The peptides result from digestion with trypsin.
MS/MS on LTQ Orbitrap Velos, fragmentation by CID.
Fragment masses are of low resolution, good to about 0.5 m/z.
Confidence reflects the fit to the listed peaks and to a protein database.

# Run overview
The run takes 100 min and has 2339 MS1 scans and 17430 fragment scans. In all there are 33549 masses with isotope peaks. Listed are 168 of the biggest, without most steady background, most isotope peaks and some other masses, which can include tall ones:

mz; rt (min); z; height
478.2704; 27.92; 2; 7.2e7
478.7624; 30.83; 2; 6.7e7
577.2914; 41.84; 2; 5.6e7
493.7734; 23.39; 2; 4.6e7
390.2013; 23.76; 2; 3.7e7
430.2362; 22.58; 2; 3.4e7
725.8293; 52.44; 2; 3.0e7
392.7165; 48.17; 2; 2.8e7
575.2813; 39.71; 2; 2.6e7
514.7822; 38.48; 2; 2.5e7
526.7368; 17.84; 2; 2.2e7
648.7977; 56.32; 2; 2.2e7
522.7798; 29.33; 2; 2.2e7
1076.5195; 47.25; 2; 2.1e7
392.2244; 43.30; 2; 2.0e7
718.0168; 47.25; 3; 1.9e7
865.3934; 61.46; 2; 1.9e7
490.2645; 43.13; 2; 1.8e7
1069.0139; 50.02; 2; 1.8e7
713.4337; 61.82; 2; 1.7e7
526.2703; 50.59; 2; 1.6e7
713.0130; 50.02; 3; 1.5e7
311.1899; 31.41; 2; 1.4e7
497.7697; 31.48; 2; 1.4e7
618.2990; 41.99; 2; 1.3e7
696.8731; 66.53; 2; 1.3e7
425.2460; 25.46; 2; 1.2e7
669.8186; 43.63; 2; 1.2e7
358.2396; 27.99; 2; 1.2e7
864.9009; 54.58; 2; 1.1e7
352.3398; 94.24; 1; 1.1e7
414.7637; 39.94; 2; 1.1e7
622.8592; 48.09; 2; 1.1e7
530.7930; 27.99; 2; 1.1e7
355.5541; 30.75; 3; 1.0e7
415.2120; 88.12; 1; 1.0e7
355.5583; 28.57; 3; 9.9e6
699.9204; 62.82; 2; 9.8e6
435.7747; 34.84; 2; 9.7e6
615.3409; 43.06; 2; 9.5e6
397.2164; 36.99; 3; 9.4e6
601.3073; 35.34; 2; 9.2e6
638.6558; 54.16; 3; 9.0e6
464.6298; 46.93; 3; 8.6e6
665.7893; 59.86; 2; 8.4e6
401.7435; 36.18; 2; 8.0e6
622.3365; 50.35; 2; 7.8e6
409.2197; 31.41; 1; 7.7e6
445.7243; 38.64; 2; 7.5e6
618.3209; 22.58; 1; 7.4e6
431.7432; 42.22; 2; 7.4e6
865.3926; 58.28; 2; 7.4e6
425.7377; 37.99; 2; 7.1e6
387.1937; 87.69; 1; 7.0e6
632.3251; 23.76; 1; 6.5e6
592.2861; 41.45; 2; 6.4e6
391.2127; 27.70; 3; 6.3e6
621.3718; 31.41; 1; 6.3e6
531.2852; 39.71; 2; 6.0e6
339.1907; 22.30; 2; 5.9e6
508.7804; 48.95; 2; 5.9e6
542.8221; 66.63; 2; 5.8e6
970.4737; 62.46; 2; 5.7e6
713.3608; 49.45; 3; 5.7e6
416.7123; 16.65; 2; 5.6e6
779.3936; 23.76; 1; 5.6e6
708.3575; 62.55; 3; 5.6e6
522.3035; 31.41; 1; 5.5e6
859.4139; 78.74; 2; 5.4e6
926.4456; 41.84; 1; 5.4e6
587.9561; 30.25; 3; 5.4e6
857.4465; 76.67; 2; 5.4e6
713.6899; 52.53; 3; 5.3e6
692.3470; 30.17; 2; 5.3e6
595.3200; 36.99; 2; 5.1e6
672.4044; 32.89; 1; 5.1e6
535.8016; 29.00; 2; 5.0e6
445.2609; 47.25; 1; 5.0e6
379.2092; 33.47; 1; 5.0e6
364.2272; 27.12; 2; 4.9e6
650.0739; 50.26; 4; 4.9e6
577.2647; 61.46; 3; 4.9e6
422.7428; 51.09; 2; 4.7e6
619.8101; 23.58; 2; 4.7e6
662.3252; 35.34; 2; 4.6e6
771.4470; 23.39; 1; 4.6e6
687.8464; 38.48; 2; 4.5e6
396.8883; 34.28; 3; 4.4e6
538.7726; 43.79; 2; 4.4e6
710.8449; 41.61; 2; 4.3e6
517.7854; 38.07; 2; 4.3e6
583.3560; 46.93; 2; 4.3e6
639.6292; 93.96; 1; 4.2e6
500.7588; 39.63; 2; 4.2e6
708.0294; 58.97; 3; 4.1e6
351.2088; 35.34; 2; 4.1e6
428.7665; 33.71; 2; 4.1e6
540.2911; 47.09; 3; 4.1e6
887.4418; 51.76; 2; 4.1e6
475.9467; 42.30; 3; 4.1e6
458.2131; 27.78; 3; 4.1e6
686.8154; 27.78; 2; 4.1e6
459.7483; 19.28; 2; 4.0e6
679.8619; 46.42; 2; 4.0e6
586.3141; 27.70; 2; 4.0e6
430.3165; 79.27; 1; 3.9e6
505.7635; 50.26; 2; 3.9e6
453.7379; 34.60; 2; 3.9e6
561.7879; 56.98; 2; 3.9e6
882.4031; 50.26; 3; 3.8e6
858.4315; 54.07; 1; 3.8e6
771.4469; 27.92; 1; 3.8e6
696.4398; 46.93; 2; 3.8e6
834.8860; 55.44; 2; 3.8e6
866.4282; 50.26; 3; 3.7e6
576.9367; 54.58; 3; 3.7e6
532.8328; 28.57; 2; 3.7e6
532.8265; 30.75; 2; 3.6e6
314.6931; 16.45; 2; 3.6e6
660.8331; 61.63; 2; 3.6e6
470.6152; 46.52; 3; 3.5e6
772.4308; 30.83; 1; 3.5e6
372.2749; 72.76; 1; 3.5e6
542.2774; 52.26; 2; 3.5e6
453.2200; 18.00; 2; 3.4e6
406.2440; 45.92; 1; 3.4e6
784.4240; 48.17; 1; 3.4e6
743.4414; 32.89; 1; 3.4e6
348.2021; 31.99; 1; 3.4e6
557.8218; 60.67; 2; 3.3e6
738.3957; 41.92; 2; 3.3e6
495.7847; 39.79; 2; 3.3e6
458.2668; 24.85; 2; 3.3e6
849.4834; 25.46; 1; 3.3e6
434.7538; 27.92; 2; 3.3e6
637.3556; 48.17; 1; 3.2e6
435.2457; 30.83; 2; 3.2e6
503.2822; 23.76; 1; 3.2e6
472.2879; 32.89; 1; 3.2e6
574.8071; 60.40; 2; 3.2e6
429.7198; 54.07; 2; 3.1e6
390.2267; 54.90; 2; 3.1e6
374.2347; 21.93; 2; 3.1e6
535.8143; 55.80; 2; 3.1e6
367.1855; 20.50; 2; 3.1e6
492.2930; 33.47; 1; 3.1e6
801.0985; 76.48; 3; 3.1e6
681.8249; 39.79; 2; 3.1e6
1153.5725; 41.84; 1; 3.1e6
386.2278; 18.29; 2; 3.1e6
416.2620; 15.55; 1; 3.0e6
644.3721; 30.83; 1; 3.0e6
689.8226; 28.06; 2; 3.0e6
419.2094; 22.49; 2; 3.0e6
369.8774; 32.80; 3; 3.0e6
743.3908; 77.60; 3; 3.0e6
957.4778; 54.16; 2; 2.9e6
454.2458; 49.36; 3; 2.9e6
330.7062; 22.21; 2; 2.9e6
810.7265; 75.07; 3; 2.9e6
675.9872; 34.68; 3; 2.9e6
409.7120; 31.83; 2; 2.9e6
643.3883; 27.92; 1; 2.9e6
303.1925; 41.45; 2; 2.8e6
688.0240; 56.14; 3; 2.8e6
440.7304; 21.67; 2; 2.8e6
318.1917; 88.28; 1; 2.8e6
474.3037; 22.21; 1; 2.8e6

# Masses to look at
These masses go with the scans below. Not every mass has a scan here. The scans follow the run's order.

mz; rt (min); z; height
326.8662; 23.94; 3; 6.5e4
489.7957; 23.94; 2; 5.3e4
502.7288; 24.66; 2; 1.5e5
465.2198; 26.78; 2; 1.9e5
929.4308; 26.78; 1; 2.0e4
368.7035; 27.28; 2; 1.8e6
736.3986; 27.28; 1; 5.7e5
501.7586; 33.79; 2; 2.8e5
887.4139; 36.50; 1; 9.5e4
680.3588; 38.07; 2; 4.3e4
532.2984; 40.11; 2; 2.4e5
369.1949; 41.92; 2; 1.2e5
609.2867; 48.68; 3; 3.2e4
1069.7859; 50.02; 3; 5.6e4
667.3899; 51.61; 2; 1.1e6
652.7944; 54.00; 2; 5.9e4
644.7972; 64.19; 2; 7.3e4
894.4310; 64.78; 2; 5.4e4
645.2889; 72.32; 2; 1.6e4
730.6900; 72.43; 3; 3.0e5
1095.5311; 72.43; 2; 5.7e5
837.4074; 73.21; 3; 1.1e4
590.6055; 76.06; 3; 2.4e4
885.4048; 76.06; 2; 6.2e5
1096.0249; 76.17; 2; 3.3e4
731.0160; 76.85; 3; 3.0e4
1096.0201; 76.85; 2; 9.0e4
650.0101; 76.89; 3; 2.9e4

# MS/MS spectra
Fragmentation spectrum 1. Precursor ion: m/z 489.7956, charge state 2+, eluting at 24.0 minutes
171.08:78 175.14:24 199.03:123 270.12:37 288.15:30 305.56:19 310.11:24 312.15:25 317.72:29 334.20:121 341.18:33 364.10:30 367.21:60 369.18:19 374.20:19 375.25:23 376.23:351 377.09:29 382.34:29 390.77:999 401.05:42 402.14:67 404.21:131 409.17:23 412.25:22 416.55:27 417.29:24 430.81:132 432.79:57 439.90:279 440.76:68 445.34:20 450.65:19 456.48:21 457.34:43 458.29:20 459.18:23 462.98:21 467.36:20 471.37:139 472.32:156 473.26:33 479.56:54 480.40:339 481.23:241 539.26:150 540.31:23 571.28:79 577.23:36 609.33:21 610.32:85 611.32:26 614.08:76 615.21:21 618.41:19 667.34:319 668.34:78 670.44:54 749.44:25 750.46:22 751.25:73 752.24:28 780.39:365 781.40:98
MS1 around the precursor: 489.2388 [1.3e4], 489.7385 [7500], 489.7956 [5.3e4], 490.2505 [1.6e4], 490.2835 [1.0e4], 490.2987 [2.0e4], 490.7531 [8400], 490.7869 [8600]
Interpretation: VVLGAHNLR, 99%
Annotated peaks:
  171.08 a2
  175.14 y1
  199.03 b2
  288.15 y2
  312.15 b3
  334.20 y6++
  341.18 a4
  369.18 b4
  390.77 y7++
  402.14 y3
  412.25 a5
  480.40 parent-H2O++
  539.26 y4
  540.31 y4 13C
  577.23 b6
  610.32 y5
  611.32 y5 13C
  667.34 y6
  668.34 y6 13C
  780.39 y7
  781.40 y7 13C

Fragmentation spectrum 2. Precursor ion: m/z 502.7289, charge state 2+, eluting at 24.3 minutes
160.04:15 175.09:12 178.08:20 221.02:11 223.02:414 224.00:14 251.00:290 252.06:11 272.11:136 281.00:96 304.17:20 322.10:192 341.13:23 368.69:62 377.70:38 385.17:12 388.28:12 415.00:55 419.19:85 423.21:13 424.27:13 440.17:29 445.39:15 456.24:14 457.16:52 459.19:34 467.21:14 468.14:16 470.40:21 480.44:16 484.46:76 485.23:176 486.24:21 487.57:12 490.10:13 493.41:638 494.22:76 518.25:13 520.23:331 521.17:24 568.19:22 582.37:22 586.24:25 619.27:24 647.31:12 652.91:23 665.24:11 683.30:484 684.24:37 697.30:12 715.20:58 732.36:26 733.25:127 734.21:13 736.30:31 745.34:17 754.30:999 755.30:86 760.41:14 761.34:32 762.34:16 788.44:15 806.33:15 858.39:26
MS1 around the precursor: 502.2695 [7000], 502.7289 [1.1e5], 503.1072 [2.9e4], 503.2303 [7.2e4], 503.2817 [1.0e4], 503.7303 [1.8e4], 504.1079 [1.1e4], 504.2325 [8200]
Interpretation: SYAYTM[Oxidation]PR, 99%
Annotated peaks:
  223.02 a2
  251.00 b2
  272.11 y2
  322.10 b3
  377.70 y6++
  419.19 y3
  457.16 a4
  459.19 y7++
  485.23 b4
  486.24 b4 13C
  493.41 parent-H2O++
  520.23 y4
  521.17 y4 13C
  568.19 b5-H2O
  586.24 b5
  683.30 y5
  684.24 y5 13C
  715.20 b6-H2O
  733.25 b6
  734.21 b6 13C
  736.30 y6-H2O
  754.30 y6
  755.30 y6 13C

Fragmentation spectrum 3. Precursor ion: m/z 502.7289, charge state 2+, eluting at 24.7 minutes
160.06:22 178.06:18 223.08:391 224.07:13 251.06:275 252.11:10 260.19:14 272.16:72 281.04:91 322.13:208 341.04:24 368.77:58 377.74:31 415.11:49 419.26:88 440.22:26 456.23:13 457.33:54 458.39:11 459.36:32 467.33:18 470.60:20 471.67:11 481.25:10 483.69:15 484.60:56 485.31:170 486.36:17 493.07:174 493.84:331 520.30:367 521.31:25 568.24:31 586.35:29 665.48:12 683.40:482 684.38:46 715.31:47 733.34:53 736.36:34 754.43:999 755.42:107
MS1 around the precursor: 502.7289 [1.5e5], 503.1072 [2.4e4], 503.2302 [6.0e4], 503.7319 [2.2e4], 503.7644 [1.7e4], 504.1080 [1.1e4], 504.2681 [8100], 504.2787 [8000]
The same precursor as scan 2 and at about the same time. The peaks in common include that scan's b6, y2, y3, y4, y5, y6, y6++ and y7++.
Interpretation: SYAYTM[Oxidation]PR, 99%
Annotated peaks:
  223.08 a2
  251.06 b2
  272.16 y2
  322.13 b3
  368.77 y6-H2O++
  377.74 y6++
  419.26 y3
  457.33 a4
  459.36 y7++
  485.31 b4
  486.36 b4 13C
  493.84 parent-H2O++
  520.30 y4
  521.31 y4 13C
  568.24 b5-H2O
  586.35 b5
  683.40 y5
  684.38 y5 13C
  715.31 b6-H2O
  733.34 b6
  736.36 y6-H2O
  754.43 y6
  755.42 y6 13C

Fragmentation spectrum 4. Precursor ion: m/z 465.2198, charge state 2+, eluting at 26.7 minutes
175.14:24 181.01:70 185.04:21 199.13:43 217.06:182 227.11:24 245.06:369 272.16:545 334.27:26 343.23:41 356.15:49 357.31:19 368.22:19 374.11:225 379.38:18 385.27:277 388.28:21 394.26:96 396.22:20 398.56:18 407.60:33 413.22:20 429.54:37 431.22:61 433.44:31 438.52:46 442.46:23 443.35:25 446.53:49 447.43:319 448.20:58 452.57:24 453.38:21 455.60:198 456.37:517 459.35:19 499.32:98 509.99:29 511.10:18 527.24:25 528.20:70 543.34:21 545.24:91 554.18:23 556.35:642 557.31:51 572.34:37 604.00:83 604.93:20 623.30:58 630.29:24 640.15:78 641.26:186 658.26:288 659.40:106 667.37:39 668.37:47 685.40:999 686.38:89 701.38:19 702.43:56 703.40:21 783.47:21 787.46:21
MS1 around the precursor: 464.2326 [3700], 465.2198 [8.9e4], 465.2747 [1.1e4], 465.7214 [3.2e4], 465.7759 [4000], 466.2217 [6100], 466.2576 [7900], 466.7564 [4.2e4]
Interpretation: DEEGNLPR, 99%
Annotated peaks:
  175.14 y1
  217.06 a2
  227.11 b2-H2O
  245.06 b2
  272.16 y2
  343.23 y6++
  356.15 b3-H2O
  374.11 b3
  385.27 y3
  431.22 b4
  456.37 parent-H2O++
  499.32 y4
  527.24 b5-H2O
  528.20 b5-NH3
  545.24 b5
  556.35 y5
  557.31 y5 13C
  630.29 a6
  641.26 b6-NH3
  658.26 b6
  659.40 b6 13C
  667.37 y6-H2O
  668.37 y6-NH3
  685.40 y6
  686.38 y6 13C

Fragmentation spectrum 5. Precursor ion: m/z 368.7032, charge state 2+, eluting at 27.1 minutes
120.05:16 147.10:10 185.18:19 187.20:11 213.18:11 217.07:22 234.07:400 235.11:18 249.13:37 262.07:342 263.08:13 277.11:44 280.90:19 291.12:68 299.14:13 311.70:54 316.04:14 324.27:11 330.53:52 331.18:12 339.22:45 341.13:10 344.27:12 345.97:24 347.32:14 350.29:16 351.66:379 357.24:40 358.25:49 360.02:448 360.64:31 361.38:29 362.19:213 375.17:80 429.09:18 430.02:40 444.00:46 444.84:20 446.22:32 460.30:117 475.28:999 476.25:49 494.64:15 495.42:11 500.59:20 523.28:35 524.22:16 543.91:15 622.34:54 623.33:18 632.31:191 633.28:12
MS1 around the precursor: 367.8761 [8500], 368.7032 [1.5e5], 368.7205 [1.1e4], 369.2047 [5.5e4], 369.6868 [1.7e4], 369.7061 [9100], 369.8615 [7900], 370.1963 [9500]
Interpretation: NFLAGSK, 99%
Annotated peaks:
  217.07 y2-NH3
  234.07 y2 or a2
  262.07 b2
  291.12 y3
  311.70 y6++
  357.24 b3-H2O
  358.25 b3-NH3
  360.02 parent-H2O++
  362.19 y4
  375.17 b3
  446.22 b4
  475.28 y5
  476.25 y5 13C
  622.34 y6
  623.33 y6 13C

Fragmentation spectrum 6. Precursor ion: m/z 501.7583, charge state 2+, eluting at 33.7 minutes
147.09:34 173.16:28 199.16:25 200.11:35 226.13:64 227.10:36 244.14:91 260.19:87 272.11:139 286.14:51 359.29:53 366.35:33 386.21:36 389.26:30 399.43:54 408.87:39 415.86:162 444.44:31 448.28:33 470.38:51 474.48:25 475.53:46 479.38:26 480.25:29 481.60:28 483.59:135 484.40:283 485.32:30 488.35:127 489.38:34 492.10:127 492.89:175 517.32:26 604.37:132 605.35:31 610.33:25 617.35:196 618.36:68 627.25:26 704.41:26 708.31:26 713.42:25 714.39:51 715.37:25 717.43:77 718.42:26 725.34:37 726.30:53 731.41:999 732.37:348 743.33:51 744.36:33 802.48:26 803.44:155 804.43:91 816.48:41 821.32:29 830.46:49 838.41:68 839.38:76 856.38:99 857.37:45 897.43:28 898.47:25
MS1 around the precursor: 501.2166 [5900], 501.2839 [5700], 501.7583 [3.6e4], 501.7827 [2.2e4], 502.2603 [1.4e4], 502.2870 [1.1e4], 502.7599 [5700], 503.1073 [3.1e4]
Interpretation: DGVNEEVIK, 99%
Annotated peaks:
  147.09 y1
  173.16 b2
  244.14 a3
  260.19 y2
  272.11 b3
  359.29 y3
  386.21 b4
  415.86 y7++
  470.38 y4-H2O
  488.35 y4
  489.38 y4 13C
  492.89 parent-H2O++
  617.35 y5
  618.36 y5 13C
  627.25 b6-NH3
  713.42 y6-H2O
  714.39 y6-NH3
  725.34 b7-H2O
  726.30 b7-NH3
  731.41 y6
  732.37 y6 13C
  743.33 b7
  830.46 y7
  838.41 b8-H2O
  839.38 b8-NH3
  856.38 b8
  857.37 b8 13C

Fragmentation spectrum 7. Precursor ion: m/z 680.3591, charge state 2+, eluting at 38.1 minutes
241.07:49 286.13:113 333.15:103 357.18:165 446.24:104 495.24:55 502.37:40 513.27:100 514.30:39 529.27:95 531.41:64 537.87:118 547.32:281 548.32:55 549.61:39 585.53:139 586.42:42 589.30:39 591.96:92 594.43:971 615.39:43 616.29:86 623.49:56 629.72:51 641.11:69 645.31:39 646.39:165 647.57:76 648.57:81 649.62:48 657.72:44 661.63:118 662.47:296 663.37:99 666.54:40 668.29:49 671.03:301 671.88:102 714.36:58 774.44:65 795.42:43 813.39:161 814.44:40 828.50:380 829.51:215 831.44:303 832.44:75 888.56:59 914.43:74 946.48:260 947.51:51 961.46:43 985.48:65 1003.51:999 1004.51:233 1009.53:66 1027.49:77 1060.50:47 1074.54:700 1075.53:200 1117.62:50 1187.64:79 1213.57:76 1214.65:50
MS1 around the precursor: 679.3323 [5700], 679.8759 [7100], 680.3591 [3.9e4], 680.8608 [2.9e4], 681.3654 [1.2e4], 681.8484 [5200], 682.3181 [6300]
Interpretation: TAIAGDGQVTLGEK, 99%
Annotated peaks:
  286.13 b3
  333.15 y3
  357.18 b4
  446.24 y4
  502.37 y10++
  529.27 b6
  537.87 y11++
  547.32 y5
  548.32 y5 13C
  585.53 y12-H2O++
  594.43 y12++
  646.39 y6
  647.57 y6 13C
  671.03 parent-H2O++
  714.36 b8
  774.44 y7
  795.42 b9-H2O
  813.39 b9
  831.44 y8
  832.44 y8 13C
  914.43 b10
  946.48 y9
  947.51 y9 13C
  985.48 y10-H2O
  1003.51 y10
  1004.51 y10 13C
  1009.53 b11-H2O
  1027.49 b11
  1074.54 y11
  1075.53 y11 13C
  1187.64 y12
  1213.57 b13
  1214.65 b13 13C

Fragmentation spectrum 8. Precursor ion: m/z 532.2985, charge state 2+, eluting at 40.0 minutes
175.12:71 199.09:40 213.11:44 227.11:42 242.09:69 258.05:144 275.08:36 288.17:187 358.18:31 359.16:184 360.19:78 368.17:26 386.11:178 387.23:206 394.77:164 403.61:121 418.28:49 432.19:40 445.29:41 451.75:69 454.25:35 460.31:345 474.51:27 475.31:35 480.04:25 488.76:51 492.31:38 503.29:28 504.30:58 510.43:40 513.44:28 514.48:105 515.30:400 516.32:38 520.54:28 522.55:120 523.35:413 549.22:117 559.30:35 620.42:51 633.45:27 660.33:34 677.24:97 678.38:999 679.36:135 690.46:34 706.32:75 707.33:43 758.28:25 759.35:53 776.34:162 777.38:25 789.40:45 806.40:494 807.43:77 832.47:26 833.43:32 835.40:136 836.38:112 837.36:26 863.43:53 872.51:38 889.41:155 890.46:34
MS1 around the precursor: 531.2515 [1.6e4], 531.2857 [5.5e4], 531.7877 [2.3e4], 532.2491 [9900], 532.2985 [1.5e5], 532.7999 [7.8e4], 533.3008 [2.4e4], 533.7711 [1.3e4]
Interpretation: SGLQYQVLR, 99%
Annotated peaks:
  175.12 y1
  258.05 b3
  288.17 y2
  358.18 a4
  368.17 b4-H2O
  386.11 b4
  387.23 y3
  403.61 y6++
  460.31 y7++
  488.76 y8++
  515.30 y4
  516.32 y4 13C
  523.35 parent-H2O++
  549.22 b5
  677.24 b6
  678.38 y5
  679.36 y5 13C
  758.28 b7-H2O
  759.35 b7-NH3
  776.34 b7
  777.38 b7 13C
  789.40 y6-NH3
  806.40 y6
  807.43 y6 13C
  872.51 b8-NH3
  889.41 b8
  890.46 b8 13C

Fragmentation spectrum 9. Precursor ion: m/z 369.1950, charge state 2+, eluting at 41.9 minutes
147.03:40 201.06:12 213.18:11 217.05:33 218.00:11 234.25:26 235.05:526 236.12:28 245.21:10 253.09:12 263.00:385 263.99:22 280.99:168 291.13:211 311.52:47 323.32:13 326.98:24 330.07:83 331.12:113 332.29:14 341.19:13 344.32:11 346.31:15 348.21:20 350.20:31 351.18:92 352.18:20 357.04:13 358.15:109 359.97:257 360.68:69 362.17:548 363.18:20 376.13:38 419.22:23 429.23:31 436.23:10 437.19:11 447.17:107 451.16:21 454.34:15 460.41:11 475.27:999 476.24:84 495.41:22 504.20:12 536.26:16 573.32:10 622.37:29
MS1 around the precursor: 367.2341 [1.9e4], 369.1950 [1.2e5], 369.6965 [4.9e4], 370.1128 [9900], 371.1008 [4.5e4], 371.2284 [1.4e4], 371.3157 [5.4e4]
Compared with scan 5, the neutral mass is about 0.98 Da heavier. The peaks in common include that scan's y3, y4, y5 and y6.
Interpretation: N[Deamidated]FLAGSK, 99%
Annotated peaks:
  147.03 y1
  217.05 y2-NH3
  234.25 y2
  235.05 a2
  263.00 b2
  291.13 y3
  358.15 b3-H2O
  359.97 parent-H2O++
  362.17 y4
  363.18 y4 13C
  376.13 b3
  419.22 a4
  429.23 b4-H2O
  447.17 b4
  475.27 y5
  476.24 y5 13C
  622.37 y6

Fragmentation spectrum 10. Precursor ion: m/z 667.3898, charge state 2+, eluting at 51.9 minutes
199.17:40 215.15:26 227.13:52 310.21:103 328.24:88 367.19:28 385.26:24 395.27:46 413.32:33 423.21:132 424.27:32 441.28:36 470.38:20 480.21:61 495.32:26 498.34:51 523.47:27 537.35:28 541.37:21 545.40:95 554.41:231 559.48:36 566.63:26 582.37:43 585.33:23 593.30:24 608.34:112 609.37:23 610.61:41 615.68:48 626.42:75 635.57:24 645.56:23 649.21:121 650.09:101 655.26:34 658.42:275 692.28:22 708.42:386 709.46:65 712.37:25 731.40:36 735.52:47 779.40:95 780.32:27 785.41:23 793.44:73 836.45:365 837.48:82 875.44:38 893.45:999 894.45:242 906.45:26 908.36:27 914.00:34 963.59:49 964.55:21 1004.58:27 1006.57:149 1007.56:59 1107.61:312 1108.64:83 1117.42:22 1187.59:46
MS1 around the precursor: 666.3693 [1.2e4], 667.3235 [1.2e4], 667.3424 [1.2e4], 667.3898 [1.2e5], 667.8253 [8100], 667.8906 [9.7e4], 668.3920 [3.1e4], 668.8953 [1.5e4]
Interpretation: LITIGGAPYSTLK, 99%
Annotated peaks:
  199.17 a2
  227.13 b2
  310.21 b3-H2O
  328.24 b3
  413.32 a4
  423.21 b4-H2O
  441.28 b4
  470.38 a5
  498.34 b5
  537.35 b6-H2O
  545.40 y11-H2O++
  554.41 y11++
  593.30 y5-H2O
  608.34 b7-H2O
  609.37 b7-H2O 13C
  626.42 b7
  658.42 parent-H2O++
  708.42 y6
  709.46 y6 13C
  779.40 y7
  780.32 y7 13C
  836.45 y8
  837.48 y8 13C
  875.44 y9-H2O
  893.45 y9
  894.45 y9 13C
  1006.57 y10
  1007.56 y10 13C
  1107.61 y11
  1108.64 y11 13C
  1187.59 b12

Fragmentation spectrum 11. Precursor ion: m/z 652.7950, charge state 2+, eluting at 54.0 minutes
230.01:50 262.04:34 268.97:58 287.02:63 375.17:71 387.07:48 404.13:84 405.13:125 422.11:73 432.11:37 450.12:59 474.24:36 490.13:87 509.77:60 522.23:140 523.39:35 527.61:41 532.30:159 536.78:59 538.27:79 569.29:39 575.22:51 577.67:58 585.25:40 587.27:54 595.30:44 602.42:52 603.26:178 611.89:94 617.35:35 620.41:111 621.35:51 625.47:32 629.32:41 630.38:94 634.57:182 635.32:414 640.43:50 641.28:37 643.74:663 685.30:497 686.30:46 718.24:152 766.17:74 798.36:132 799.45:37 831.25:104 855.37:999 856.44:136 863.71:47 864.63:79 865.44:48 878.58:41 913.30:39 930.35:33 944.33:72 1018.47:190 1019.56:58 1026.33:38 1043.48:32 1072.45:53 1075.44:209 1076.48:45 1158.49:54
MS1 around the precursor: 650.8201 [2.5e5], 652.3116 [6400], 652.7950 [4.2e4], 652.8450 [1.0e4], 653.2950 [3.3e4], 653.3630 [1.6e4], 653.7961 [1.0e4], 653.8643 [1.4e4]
Interpretation: DNGYGLYM[Oxidation]LDK, 99%
Annotated peaks:
  230.01 b2
  262.04 y2
  268.97 b3-H2O
  287.02 b3
  375.17 y3
  422.11 a4
  432.11 b4-H2O
  450.12 b4
  490.13 b5-NH3
  509.77 y8++
  522.23 y4
  523.39 y4 13C
  538.27 y9++
  595.30 y10++
  603.26 b6-NH3
  620.41 b6
  621.35 b6 13C
  643.74 parent-H2O++
  685.30 y5
  686.30 y5 13C
  798.36 y6
  799.45 y6 13C
  855.37 y7
  856.44 y7 13C
  913.30 b8-NH3
  930.35 b8
  1018.47 y8
  1019.56 y8 13C
  1026.33 b9-NH3
  1043.48 b9
  1075.44 y9
  1076.48 y9 13C
  1158.49 b10

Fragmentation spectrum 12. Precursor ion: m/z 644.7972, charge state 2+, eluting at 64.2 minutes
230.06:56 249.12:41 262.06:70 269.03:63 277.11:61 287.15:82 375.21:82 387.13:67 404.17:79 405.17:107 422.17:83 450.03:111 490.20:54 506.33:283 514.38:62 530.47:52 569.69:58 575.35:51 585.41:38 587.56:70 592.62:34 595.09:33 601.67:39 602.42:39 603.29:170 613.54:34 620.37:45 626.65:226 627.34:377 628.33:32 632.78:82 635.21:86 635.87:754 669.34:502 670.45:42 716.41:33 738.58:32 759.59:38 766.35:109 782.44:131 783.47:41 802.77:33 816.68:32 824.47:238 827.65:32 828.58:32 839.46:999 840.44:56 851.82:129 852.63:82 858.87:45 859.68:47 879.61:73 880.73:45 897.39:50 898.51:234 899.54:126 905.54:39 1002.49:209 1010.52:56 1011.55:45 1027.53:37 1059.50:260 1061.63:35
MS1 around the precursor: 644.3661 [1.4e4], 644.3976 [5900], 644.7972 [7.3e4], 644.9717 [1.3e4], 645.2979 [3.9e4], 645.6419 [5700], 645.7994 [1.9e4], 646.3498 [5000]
Against scan 11, the neutral mass is about 16.00 Da lighter. Shared peaks include that scan's b2, b3, b4, b6, y2 and y3. Shifted by that mass: scan 11's b9 to 1027.53, y4 to 506.33, y5 to 669.34, y6 to 782.44, y7 to 839.46.
Interpretation: DNGYGLYMLDK, 99%
Annotated peaks:
  230.06 b2
  262.06 y2
  269.03 b3-H2O
  287.15 b3
  375.21 y3
  422.17 a4
  450.03 b4
  490.20 b5-NH3
  506.33 y4
  603.29 b6-NH3
  620.37 b6
  635.87 parent-H2O++
  669.34 y5
  670.45 y5 13C
  766.35 b7-NH3
  782.44 y6
  839.46 y7
  840.44 y7 13C
  897.39 b8-NH3
  1002.49 y8
  1010.52 b9-NH3
  1011.55 b9-NH3 13C
  1027.53 b9
  1059.50 y9

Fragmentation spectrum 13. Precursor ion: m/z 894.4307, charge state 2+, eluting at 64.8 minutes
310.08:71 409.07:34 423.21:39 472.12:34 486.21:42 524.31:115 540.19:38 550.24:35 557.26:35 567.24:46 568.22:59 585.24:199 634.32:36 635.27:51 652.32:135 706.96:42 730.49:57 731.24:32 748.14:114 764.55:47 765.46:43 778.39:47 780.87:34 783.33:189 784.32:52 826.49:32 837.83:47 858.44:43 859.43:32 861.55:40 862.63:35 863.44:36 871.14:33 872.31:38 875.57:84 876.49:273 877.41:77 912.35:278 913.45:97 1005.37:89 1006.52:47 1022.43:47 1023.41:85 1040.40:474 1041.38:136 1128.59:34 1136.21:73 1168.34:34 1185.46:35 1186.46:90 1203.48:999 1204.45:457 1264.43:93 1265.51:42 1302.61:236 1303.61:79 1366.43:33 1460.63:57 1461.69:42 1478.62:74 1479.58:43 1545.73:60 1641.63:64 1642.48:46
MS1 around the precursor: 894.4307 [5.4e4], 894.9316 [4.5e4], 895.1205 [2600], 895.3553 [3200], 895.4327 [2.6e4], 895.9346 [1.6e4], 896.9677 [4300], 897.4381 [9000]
Interpretation: LEDQVYQEMQTLYK, 99%
Annotated peaks:
  310.08 y2
  423.21 y3
  486.21 b4
  524.31 y4
  557.26 a5
  567.24 b5-H2O
  568.22 b5-NH3
  585.24 b5
  634.32 y5-H2O
  635.27 y5-NH3
  652.32 y5
  731.24 b6-NH3
  748.14 b6
  783.33 y6
  784.32 y6 13C
  837.83 y13++
  858.44 b7-H2O
  876.49 b7
  877.41 b7 13C
  912.35 y7
  913.45 y7 13C
  1005.37 b8
  1006.52 b8 13C
  1022.43 y8-H2O
  1023.41 y8-NH3
  1040.40 y8
  1041.38 y8 13C
  1185.46 y9-H2O
  1186.46 y9-NH3
  1203.48 y9
  1204.45 y9 13C
  1264.43 b10
  1265.51 b10 13C
  1302.61 y10
  1303.61 y10 13C
  1460.63 b12-H2O
  1478.62 b12
  1479.58 b12 13C
  1545.73 y12
  1641.63 b13
  1642.48 b13 13C

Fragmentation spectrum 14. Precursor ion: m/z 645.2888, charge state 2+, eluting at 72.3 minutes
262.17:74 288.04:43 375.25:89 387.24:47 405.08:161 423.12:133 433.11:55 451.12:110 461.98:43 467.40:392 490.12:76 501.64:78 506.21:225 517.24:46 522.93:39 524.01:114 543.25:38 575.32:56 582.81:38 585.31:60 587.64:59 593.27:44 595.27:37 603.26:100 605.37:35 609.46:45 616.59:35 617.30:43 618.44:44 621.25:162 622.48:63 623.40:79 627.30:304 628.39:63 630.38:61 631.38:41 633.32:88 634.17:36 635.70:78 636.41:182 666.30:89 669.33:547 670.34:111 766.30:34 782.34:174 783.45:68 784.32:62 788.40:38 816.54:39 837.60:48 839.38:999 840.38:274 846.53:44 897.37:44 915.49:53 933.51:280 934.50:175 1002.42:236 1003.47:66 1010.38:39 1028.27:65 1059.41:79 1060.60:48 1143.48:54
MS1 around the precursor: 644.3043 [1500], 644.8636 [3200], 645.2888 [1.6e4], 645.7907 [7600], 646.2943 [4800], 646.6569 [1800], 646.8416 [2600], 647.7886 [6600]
Relative to scan 12, the neutral mass is about 0.98 Da heavier. Recurring here: that scan's y2, y3, y4, y5, y6, y7, y8 and y9.
Interpretation: DN[Deamidated]GYGLYMLDK, 95%
Annotated peaks:
  262.17 y2
  288.04 b3
  375.25 y3
  423.12 a4
  433.11 b4-H2O
  451.12 b4
  490.12 b5-H2O
  506.21 y4
  603.26 b6-H2O
  621.25 b6
  636.41 parent-H2O++
  669.33 y5
  670.34 y5 13C
  766.30 b7-H2O
  782.34 y6
  783.45 y6 13C
  839.38 y7
  840.38 y7 13C
  897.37 b8-H2O
  1002.42 y8
  1003.47 y8 13C
  1010.38 b9-H2O
  1059.41 y9
  1060.60 y9 13C
  1143.48 b10

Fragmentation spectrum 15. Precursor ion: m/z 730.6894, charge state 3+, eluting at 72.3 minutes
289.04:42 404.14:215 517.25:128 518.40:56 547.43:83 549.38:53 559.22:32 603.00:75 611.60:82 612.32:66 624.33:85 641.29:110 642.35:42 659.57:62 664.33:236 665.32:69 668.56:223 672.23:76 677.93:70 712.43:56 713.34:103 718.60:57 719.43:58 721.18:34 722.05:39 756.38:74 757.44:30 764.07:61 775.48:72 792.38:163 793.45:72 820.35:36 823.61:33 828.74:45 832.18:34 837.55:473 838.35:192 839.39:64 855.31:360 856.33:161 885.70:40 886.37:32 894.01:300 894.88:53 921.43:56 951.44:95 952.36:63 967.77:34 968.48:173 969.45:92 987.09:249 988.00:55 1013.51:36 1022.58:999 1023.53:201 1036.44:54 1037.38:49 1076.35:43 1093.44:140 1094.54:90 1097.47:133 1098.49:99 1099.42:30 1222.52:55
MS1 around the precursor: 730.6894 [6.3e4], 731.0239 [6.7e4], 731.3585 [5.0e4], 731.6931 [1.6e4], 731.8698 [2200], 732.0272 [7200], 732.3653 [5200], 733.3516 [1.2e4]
Interpretation: LGENNIDVLEGDEQFIDAAK, 99%
Annotated peaks:
  404.14 y4
  517.25 y5
  518.40 y5 13C
  547.43 y10++
  549.38 b10++
  611.60 y11++
  624.33 b6-NH3
  641.29 b6
  642.35 b6 13C
  664.33 y6
  665.32 y6 13C
  668.56 y12++
  756.38 b7
  757.44 b7 13C
  792.38 y7
  793.45 y7 13C
  837.55 b15++
  855.31 b8
  856.33 b8 13C
  894.01 b16++
  921.43 y8
  951.44 b17++ or b9-NH3
  968.48 b9
  969.45 b9 13C
  987.09 b18++
  1013.51 b19-H2O++
  1022.58 b19++
  1036.44 y9
  1093.44 y10
  1094.54 y10 13C
  1097.47 b10
  1098.49 b10 13C
  1222.52 y11

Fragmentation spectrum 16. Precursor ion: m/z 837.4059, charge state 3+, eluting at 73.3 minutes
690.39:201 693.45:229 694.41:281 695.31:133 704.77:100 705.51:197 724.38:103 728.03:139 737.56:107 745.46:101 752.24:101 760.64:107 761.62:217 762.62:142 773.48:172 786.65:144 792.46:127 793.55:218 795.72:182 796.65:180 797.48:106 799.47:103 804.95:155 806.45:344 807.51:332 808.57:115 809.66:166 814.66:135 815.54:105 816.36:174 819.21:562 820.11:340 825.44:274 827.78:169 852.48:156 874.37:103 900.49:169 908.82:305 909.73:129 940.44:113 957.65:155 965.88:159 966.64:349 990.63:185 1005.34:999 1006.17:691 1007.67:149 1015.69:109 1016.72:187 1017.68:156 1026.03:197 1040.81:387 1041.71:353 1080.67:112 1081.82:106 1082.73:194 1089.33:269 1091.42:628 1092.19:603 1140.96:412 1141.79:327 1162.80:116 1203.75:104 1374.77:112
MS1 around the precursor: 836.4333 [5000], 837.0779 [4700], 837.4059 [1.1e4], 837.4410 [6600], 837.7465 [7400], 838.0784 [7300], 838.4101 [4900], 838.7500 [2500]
Interpretation: N[Deamidated]AM[Oxidation]FVPHYNLNANSIIYALN[Deamidated]GR, 65%; alternatively NAM[Oxidation]FVPHYN[Deamidated]LNANSIIYALN[Deamidated]GR, 25%; alternatively NAM[Oxidation]FVPHYNLN[Deamidated]ANSIIYALN[Deamidated]GR, 5%
The peaks do not settle the modification site.
Annotated peaks under the best match:
  694.41 y6
  852.48 b15++
  990.63 b17++ or y9-NH3
  1007.67 y9
  1015.69 y18++
  1026.03 b18++
  1082.73 b19++
  1089.33 y19++
  1091.42 b9
  1162.80 y20++

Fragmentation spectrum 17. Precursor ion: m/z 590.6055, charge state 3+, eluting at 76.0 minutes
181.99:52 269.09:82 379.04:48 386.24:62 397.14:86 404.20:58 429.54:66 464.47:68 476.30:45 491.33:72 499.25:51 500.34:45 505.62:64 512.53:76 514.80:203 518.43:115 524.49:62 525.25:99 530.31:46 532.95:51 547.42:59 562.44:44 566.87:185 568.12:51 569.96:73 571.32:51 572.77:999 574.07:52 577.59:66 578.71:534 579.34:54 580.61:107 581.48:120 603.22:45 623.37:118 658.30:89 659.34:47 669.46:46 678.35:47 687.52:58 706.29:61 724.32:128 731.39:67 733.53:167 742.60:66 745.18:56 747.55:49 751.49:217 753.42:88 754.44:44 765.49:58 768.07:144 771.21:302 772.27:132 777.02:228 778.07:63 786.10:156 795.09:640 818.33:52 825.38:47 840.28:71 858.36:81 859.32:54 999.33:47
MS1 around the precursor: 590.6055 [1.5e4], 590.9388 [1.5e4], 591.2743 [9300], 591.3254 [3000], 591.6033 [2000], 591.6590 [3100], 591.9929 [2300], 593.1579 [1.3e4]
Interpretation: FESFFLSSTQAQQSY, 99%
Annotated peaks:
  181.99 y1
  269.09 y2
  397.14 y3
  514.80 b9-H2O++
  525.25 y4
  578.71 b10-H2O++
  623.37 b11++
  658.30 b5
  659.34 b5 13C
  678.35 b12-H2O++
  706.29 y6-H2O
  724.32 y6
  751.49 b13++
  753.42 b6-H2O
  754.44 b6-H2O 13C
  771.21 b6
  772.27 b6 13C
  786.10 b14-H2O++
  795.09 b14++
  825.38 y7
  858.36 b7
  859.32 b7 13C
  999.33 y9

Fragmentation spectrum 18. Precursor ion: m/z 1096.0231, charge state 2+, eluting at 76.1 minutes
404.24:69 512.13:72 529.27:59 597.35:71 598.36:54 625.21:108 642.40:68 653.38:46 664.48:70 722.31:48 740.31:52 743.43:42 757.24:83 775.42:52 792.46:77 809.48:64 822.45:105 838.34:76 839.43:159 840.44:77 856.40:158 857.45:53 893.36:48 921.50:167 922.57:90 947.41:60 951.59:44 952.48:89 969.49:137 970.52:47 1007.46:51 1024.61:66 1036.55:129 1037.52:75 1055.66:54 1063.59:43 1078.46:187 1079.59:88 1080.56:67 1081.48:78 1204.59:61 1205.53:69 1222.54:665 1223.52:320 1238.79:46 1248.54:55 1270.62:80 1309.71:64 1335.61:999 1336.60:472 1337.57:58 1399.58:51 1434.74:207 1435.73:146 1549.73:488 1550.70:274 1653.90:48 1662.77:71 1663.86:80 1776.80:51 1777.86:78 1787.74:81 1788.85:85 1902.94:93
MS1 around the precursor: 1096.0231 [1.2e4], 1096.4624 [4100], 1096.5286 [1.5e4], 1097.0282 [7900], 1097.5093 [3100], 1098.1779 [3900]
Against scan 15, the neutral mass is about 0.99 Da heavier. Recurring here: that scan's y4, y6, y7, y8, y9 and y11.
Interpretation: LGEN[Deamidated]NIDVLEGDEQFIDAAK, 55%; alternatively LGENN[Deamidated]IDVLEGDEQFIDAAK, 35%
The peaks do not settle the modification site.
Annotated peaks under the best match:
  404.24 y4
  512.13 b5-NH3
  529.27 b5
  625.21 b6-NH3
  642.40 b6
  664.48 y6
  740.31 b7-NH3
  757.24 b7
  792.46 y7
  838.34 b8-H2O
  839.43 b8-NH3
  840.44 b8-NH3 13C
  856.40 b8
  857.45 b8 13C
  921.50 y8
  922.57 y8 13C
  951.59 b9-H2O
  952.48 b9-NH3
  969.49 b9
  970.52 b9 13C
  1036.55 y9
  1037.52 y9 13C
  1081.48 b10-NH3
  1204.59 y11-H2O
  1205.53 y11-NH3
  1222.54 y11
  1223.52 y11 13C
  1270.62 b12
  1335.61 y12
  1336.60 y12 13C
  1399.58 b13
  1434.74 y13
  1435.73 y13 13C
  1549.73 y14
  1550.70 y14 13C
  1662.77 y15
  1663.86 y15 13C
  1776.80 y16
  1787.74 b16
  1788.85 b16 13C
  1902.94 b17

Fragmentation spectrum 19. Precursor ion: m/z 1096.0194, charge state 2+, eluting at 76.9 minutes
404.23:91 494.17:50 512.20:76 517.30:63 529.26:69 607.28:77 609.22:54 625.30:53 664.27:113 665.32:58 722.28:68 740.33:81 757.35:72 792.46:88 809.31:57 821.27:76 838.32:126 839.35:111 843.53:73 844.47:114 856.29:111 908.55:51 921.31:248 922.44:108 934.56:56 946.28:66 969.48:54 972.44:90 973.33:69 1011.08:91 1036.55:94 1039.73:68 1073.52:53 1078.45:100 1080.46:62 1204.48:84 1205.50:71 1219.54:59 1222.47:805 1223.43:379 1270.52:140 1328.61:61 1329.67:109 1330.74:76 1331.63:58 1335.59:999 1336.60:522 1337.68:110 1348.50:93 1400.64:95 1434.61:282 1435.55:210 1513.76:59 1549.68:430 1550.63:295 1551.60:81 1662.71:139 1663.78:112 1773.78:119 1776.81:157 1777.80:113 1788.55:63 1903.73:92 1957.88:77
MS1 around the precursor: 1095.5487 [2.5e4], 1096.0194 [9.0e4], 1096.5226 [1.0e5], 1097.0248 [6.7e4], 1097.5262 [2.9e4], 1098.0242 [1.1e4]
Against scan 15, the neutral mass is about 0.98 Da heavier. Recurring here: scan 15's y4, y5, y6, y7, y8, y9 and y11.
Interpretation: LGEN[Deamidated]NIDVLEGDEQFIDAAK, 65%; alternatively LGENN[Deamidated]IDVLEGDEQFIDAAK, 30%
The peaks do not settle the modification site.
Annotated peaks under the best match:
  404.23 y4
  512.20 b5-NH3
  517.30 y5
  529.26 b5
  625.30 b6-NH3
  664.27 y6
  665.32 y6 13C
  740.33 b7-NH3
  757.35 b7
  792.46 y7
  838.32 b8-H2O
  856.29 b8
  921.31 y8
  922.44 y8 13C
  946.28 y17++
  969.48 b9
  1011.08 y18++
  1036.55 y9
  1080.46 b10-H2O
  1204.48 y11-H2O
  1222.47 y11
  1223.43 y11 13C
  1270.52 b12
  1335.59 y12
  1336.60 y12 13C
  1434.61 y13
  1435.55 y13 13C
  1549.68 y14
  1550.63 y14 13C
  1662.71 y15
  1663.78 y15 13C
  1776.81 y16
  1777.80 y16 13C

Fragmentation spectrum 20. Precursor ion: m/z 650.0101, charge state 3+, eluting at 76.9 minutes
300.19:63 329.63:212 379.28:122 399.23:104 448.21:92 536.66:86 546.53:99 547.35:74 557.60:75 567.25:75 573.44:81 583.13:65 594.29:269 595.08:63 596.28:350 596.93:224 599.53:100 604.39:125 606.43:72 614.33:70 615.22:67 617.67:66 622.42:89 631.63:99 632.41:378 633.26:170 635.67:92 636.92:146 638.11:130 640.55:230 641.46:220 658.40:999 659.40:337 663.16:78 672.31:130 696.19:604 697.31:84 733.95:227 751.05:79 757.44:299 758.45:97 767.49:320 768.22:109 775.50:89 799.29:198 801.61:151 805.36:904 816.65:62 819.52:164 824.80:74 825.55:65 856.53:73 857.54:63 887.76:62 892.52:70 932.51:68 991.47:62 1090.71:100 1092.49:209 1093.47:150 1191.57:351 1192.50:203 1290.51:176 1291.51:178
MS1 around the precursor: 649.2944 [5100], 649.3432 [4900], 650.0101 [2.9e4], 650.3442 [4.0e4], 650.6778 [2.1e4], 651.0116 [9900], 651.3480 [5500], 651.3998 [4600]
Interpretation: IWVFSGDTDAVVPLTATR, 99%
Annotated peaks:
  300.19 b2
  329.63 y6++
  379.28 y7++
  399.23 b3
  448.21 y4
  596.28 b11++
  636.92 b12-H2O++
  658.40 y6
  659.40 y6 13C
  672.31 b6-H2O
  751.05 b14++
  757.44 y7
  758.45 y7 13C
  775.50 y15++
  801.61 b15++
  805.36 b7
  824.80 y16++
  856.53 y8
  1092.49 b10
  1093.47 b10 13C
  1191.57 b11
  1192.50 b11 13C
  1290.51 b12
  1291.51 b12 13C

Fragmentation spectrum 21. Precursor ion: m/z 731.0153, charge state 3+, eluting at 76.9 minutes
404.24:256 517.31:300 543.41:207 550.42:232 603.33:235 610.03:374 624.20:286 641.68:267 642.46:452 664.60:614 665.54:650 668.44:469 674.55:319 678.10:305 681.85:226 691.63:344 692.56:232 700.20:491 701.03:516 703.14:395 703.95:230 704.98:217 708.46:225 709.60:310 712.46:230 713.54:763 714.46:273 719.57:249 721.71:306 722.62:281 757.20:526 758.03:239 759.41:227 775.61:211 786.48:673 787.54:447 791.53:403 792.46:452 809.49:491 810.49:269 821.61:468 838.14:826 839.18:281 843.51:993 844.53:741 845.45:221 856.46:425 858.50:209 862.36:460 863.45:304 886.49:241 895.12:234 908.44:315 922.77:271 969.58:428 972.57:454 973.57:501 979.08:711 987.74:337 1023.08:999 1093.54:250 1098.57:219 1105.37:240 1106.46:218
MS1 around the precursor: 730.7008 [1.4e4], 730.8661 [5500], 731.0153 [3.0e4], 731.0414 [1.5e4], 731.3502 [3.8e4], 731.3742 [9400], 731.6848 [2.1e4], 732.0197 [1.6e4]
Interpretation: LGEN[Deamidated]NIDVLEGDEQFIDAAK, 45%; alternatively LGENN[Deamidated]IDVLEGDEQFIDAAK, 40%
The peaks do not settle the modification site.
Annotated peaks under the best match:
  404.24 y4
  517.31 y5
  642.46 b6
  664.60 y6
  668.44 y12++
  775.61 y14++
  792.46 y7
  838.14 b15++
  856.46 b8
  969.58 b9
  987.74 b18++
  1023.08 b19++
  1093.54 y10
  1098.57 b10

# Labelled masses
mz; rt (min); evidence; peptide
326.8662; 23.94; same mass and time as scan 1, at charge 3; VVLGAHNLR
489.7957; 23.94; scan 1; VVLGAHNLR
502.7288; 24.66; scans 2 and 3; SYAYTM[Oxidation]PR
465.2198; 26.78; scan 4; DEEGNLPR
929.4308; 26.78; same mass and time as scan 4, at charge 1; DEEGNLPR
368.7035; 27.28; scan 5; NFLAGSK
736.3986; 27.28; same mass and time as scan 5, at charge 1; NFLAGSK
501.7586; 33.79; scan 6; DGVNEEVIK
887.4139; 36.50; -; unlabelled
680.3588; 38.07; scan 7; TAIAGDGQVTLGEK
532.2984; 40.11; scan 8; SGLQYQVLR
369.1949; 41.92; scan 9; N[Deamidated]FLAGSK
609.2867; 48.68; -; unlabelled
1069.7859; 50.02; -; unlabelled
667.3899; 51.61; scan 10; LITIGGAPYSTLK
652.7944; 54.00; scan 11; DNGYGLYM[Oxidation]LDK
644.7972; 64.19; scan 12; DNGYGLYMLDK
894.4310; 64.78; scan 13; LEDQVYQEMQTLYK
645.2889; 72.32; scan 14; DN[Deamidated]GYGLYMLDK
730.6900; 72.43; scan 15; LGENNIDVLEGDEQFIDAAK
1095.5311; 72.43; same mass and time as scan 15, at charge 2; LGENNIDVLEGDEQFIDAAK
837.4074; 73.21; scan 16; N[Deamidated]AM[Oxidation]FVPHYNLNANSIIYALN[Deamidated]GR (site uncertain)
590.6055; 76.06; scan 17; FESFFLSSTQAQQSY
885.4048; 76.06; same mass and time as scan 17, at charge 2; FESFFLSSTQAQQSY
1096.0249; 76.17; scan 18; LGEN[Deamidated]NIDVLEGDEQFIDAAK (site uncertain)
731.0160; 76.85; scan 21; LGEN[Deamidated]NIDVLEGDEQFIDAAK (site uncertain)
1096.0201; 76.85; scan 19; LGEN[Deamidated]NIDVLEGDEQFIDAAK (site uncertain)
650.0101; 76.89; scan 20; IWVFSGDTDAVVPLTATR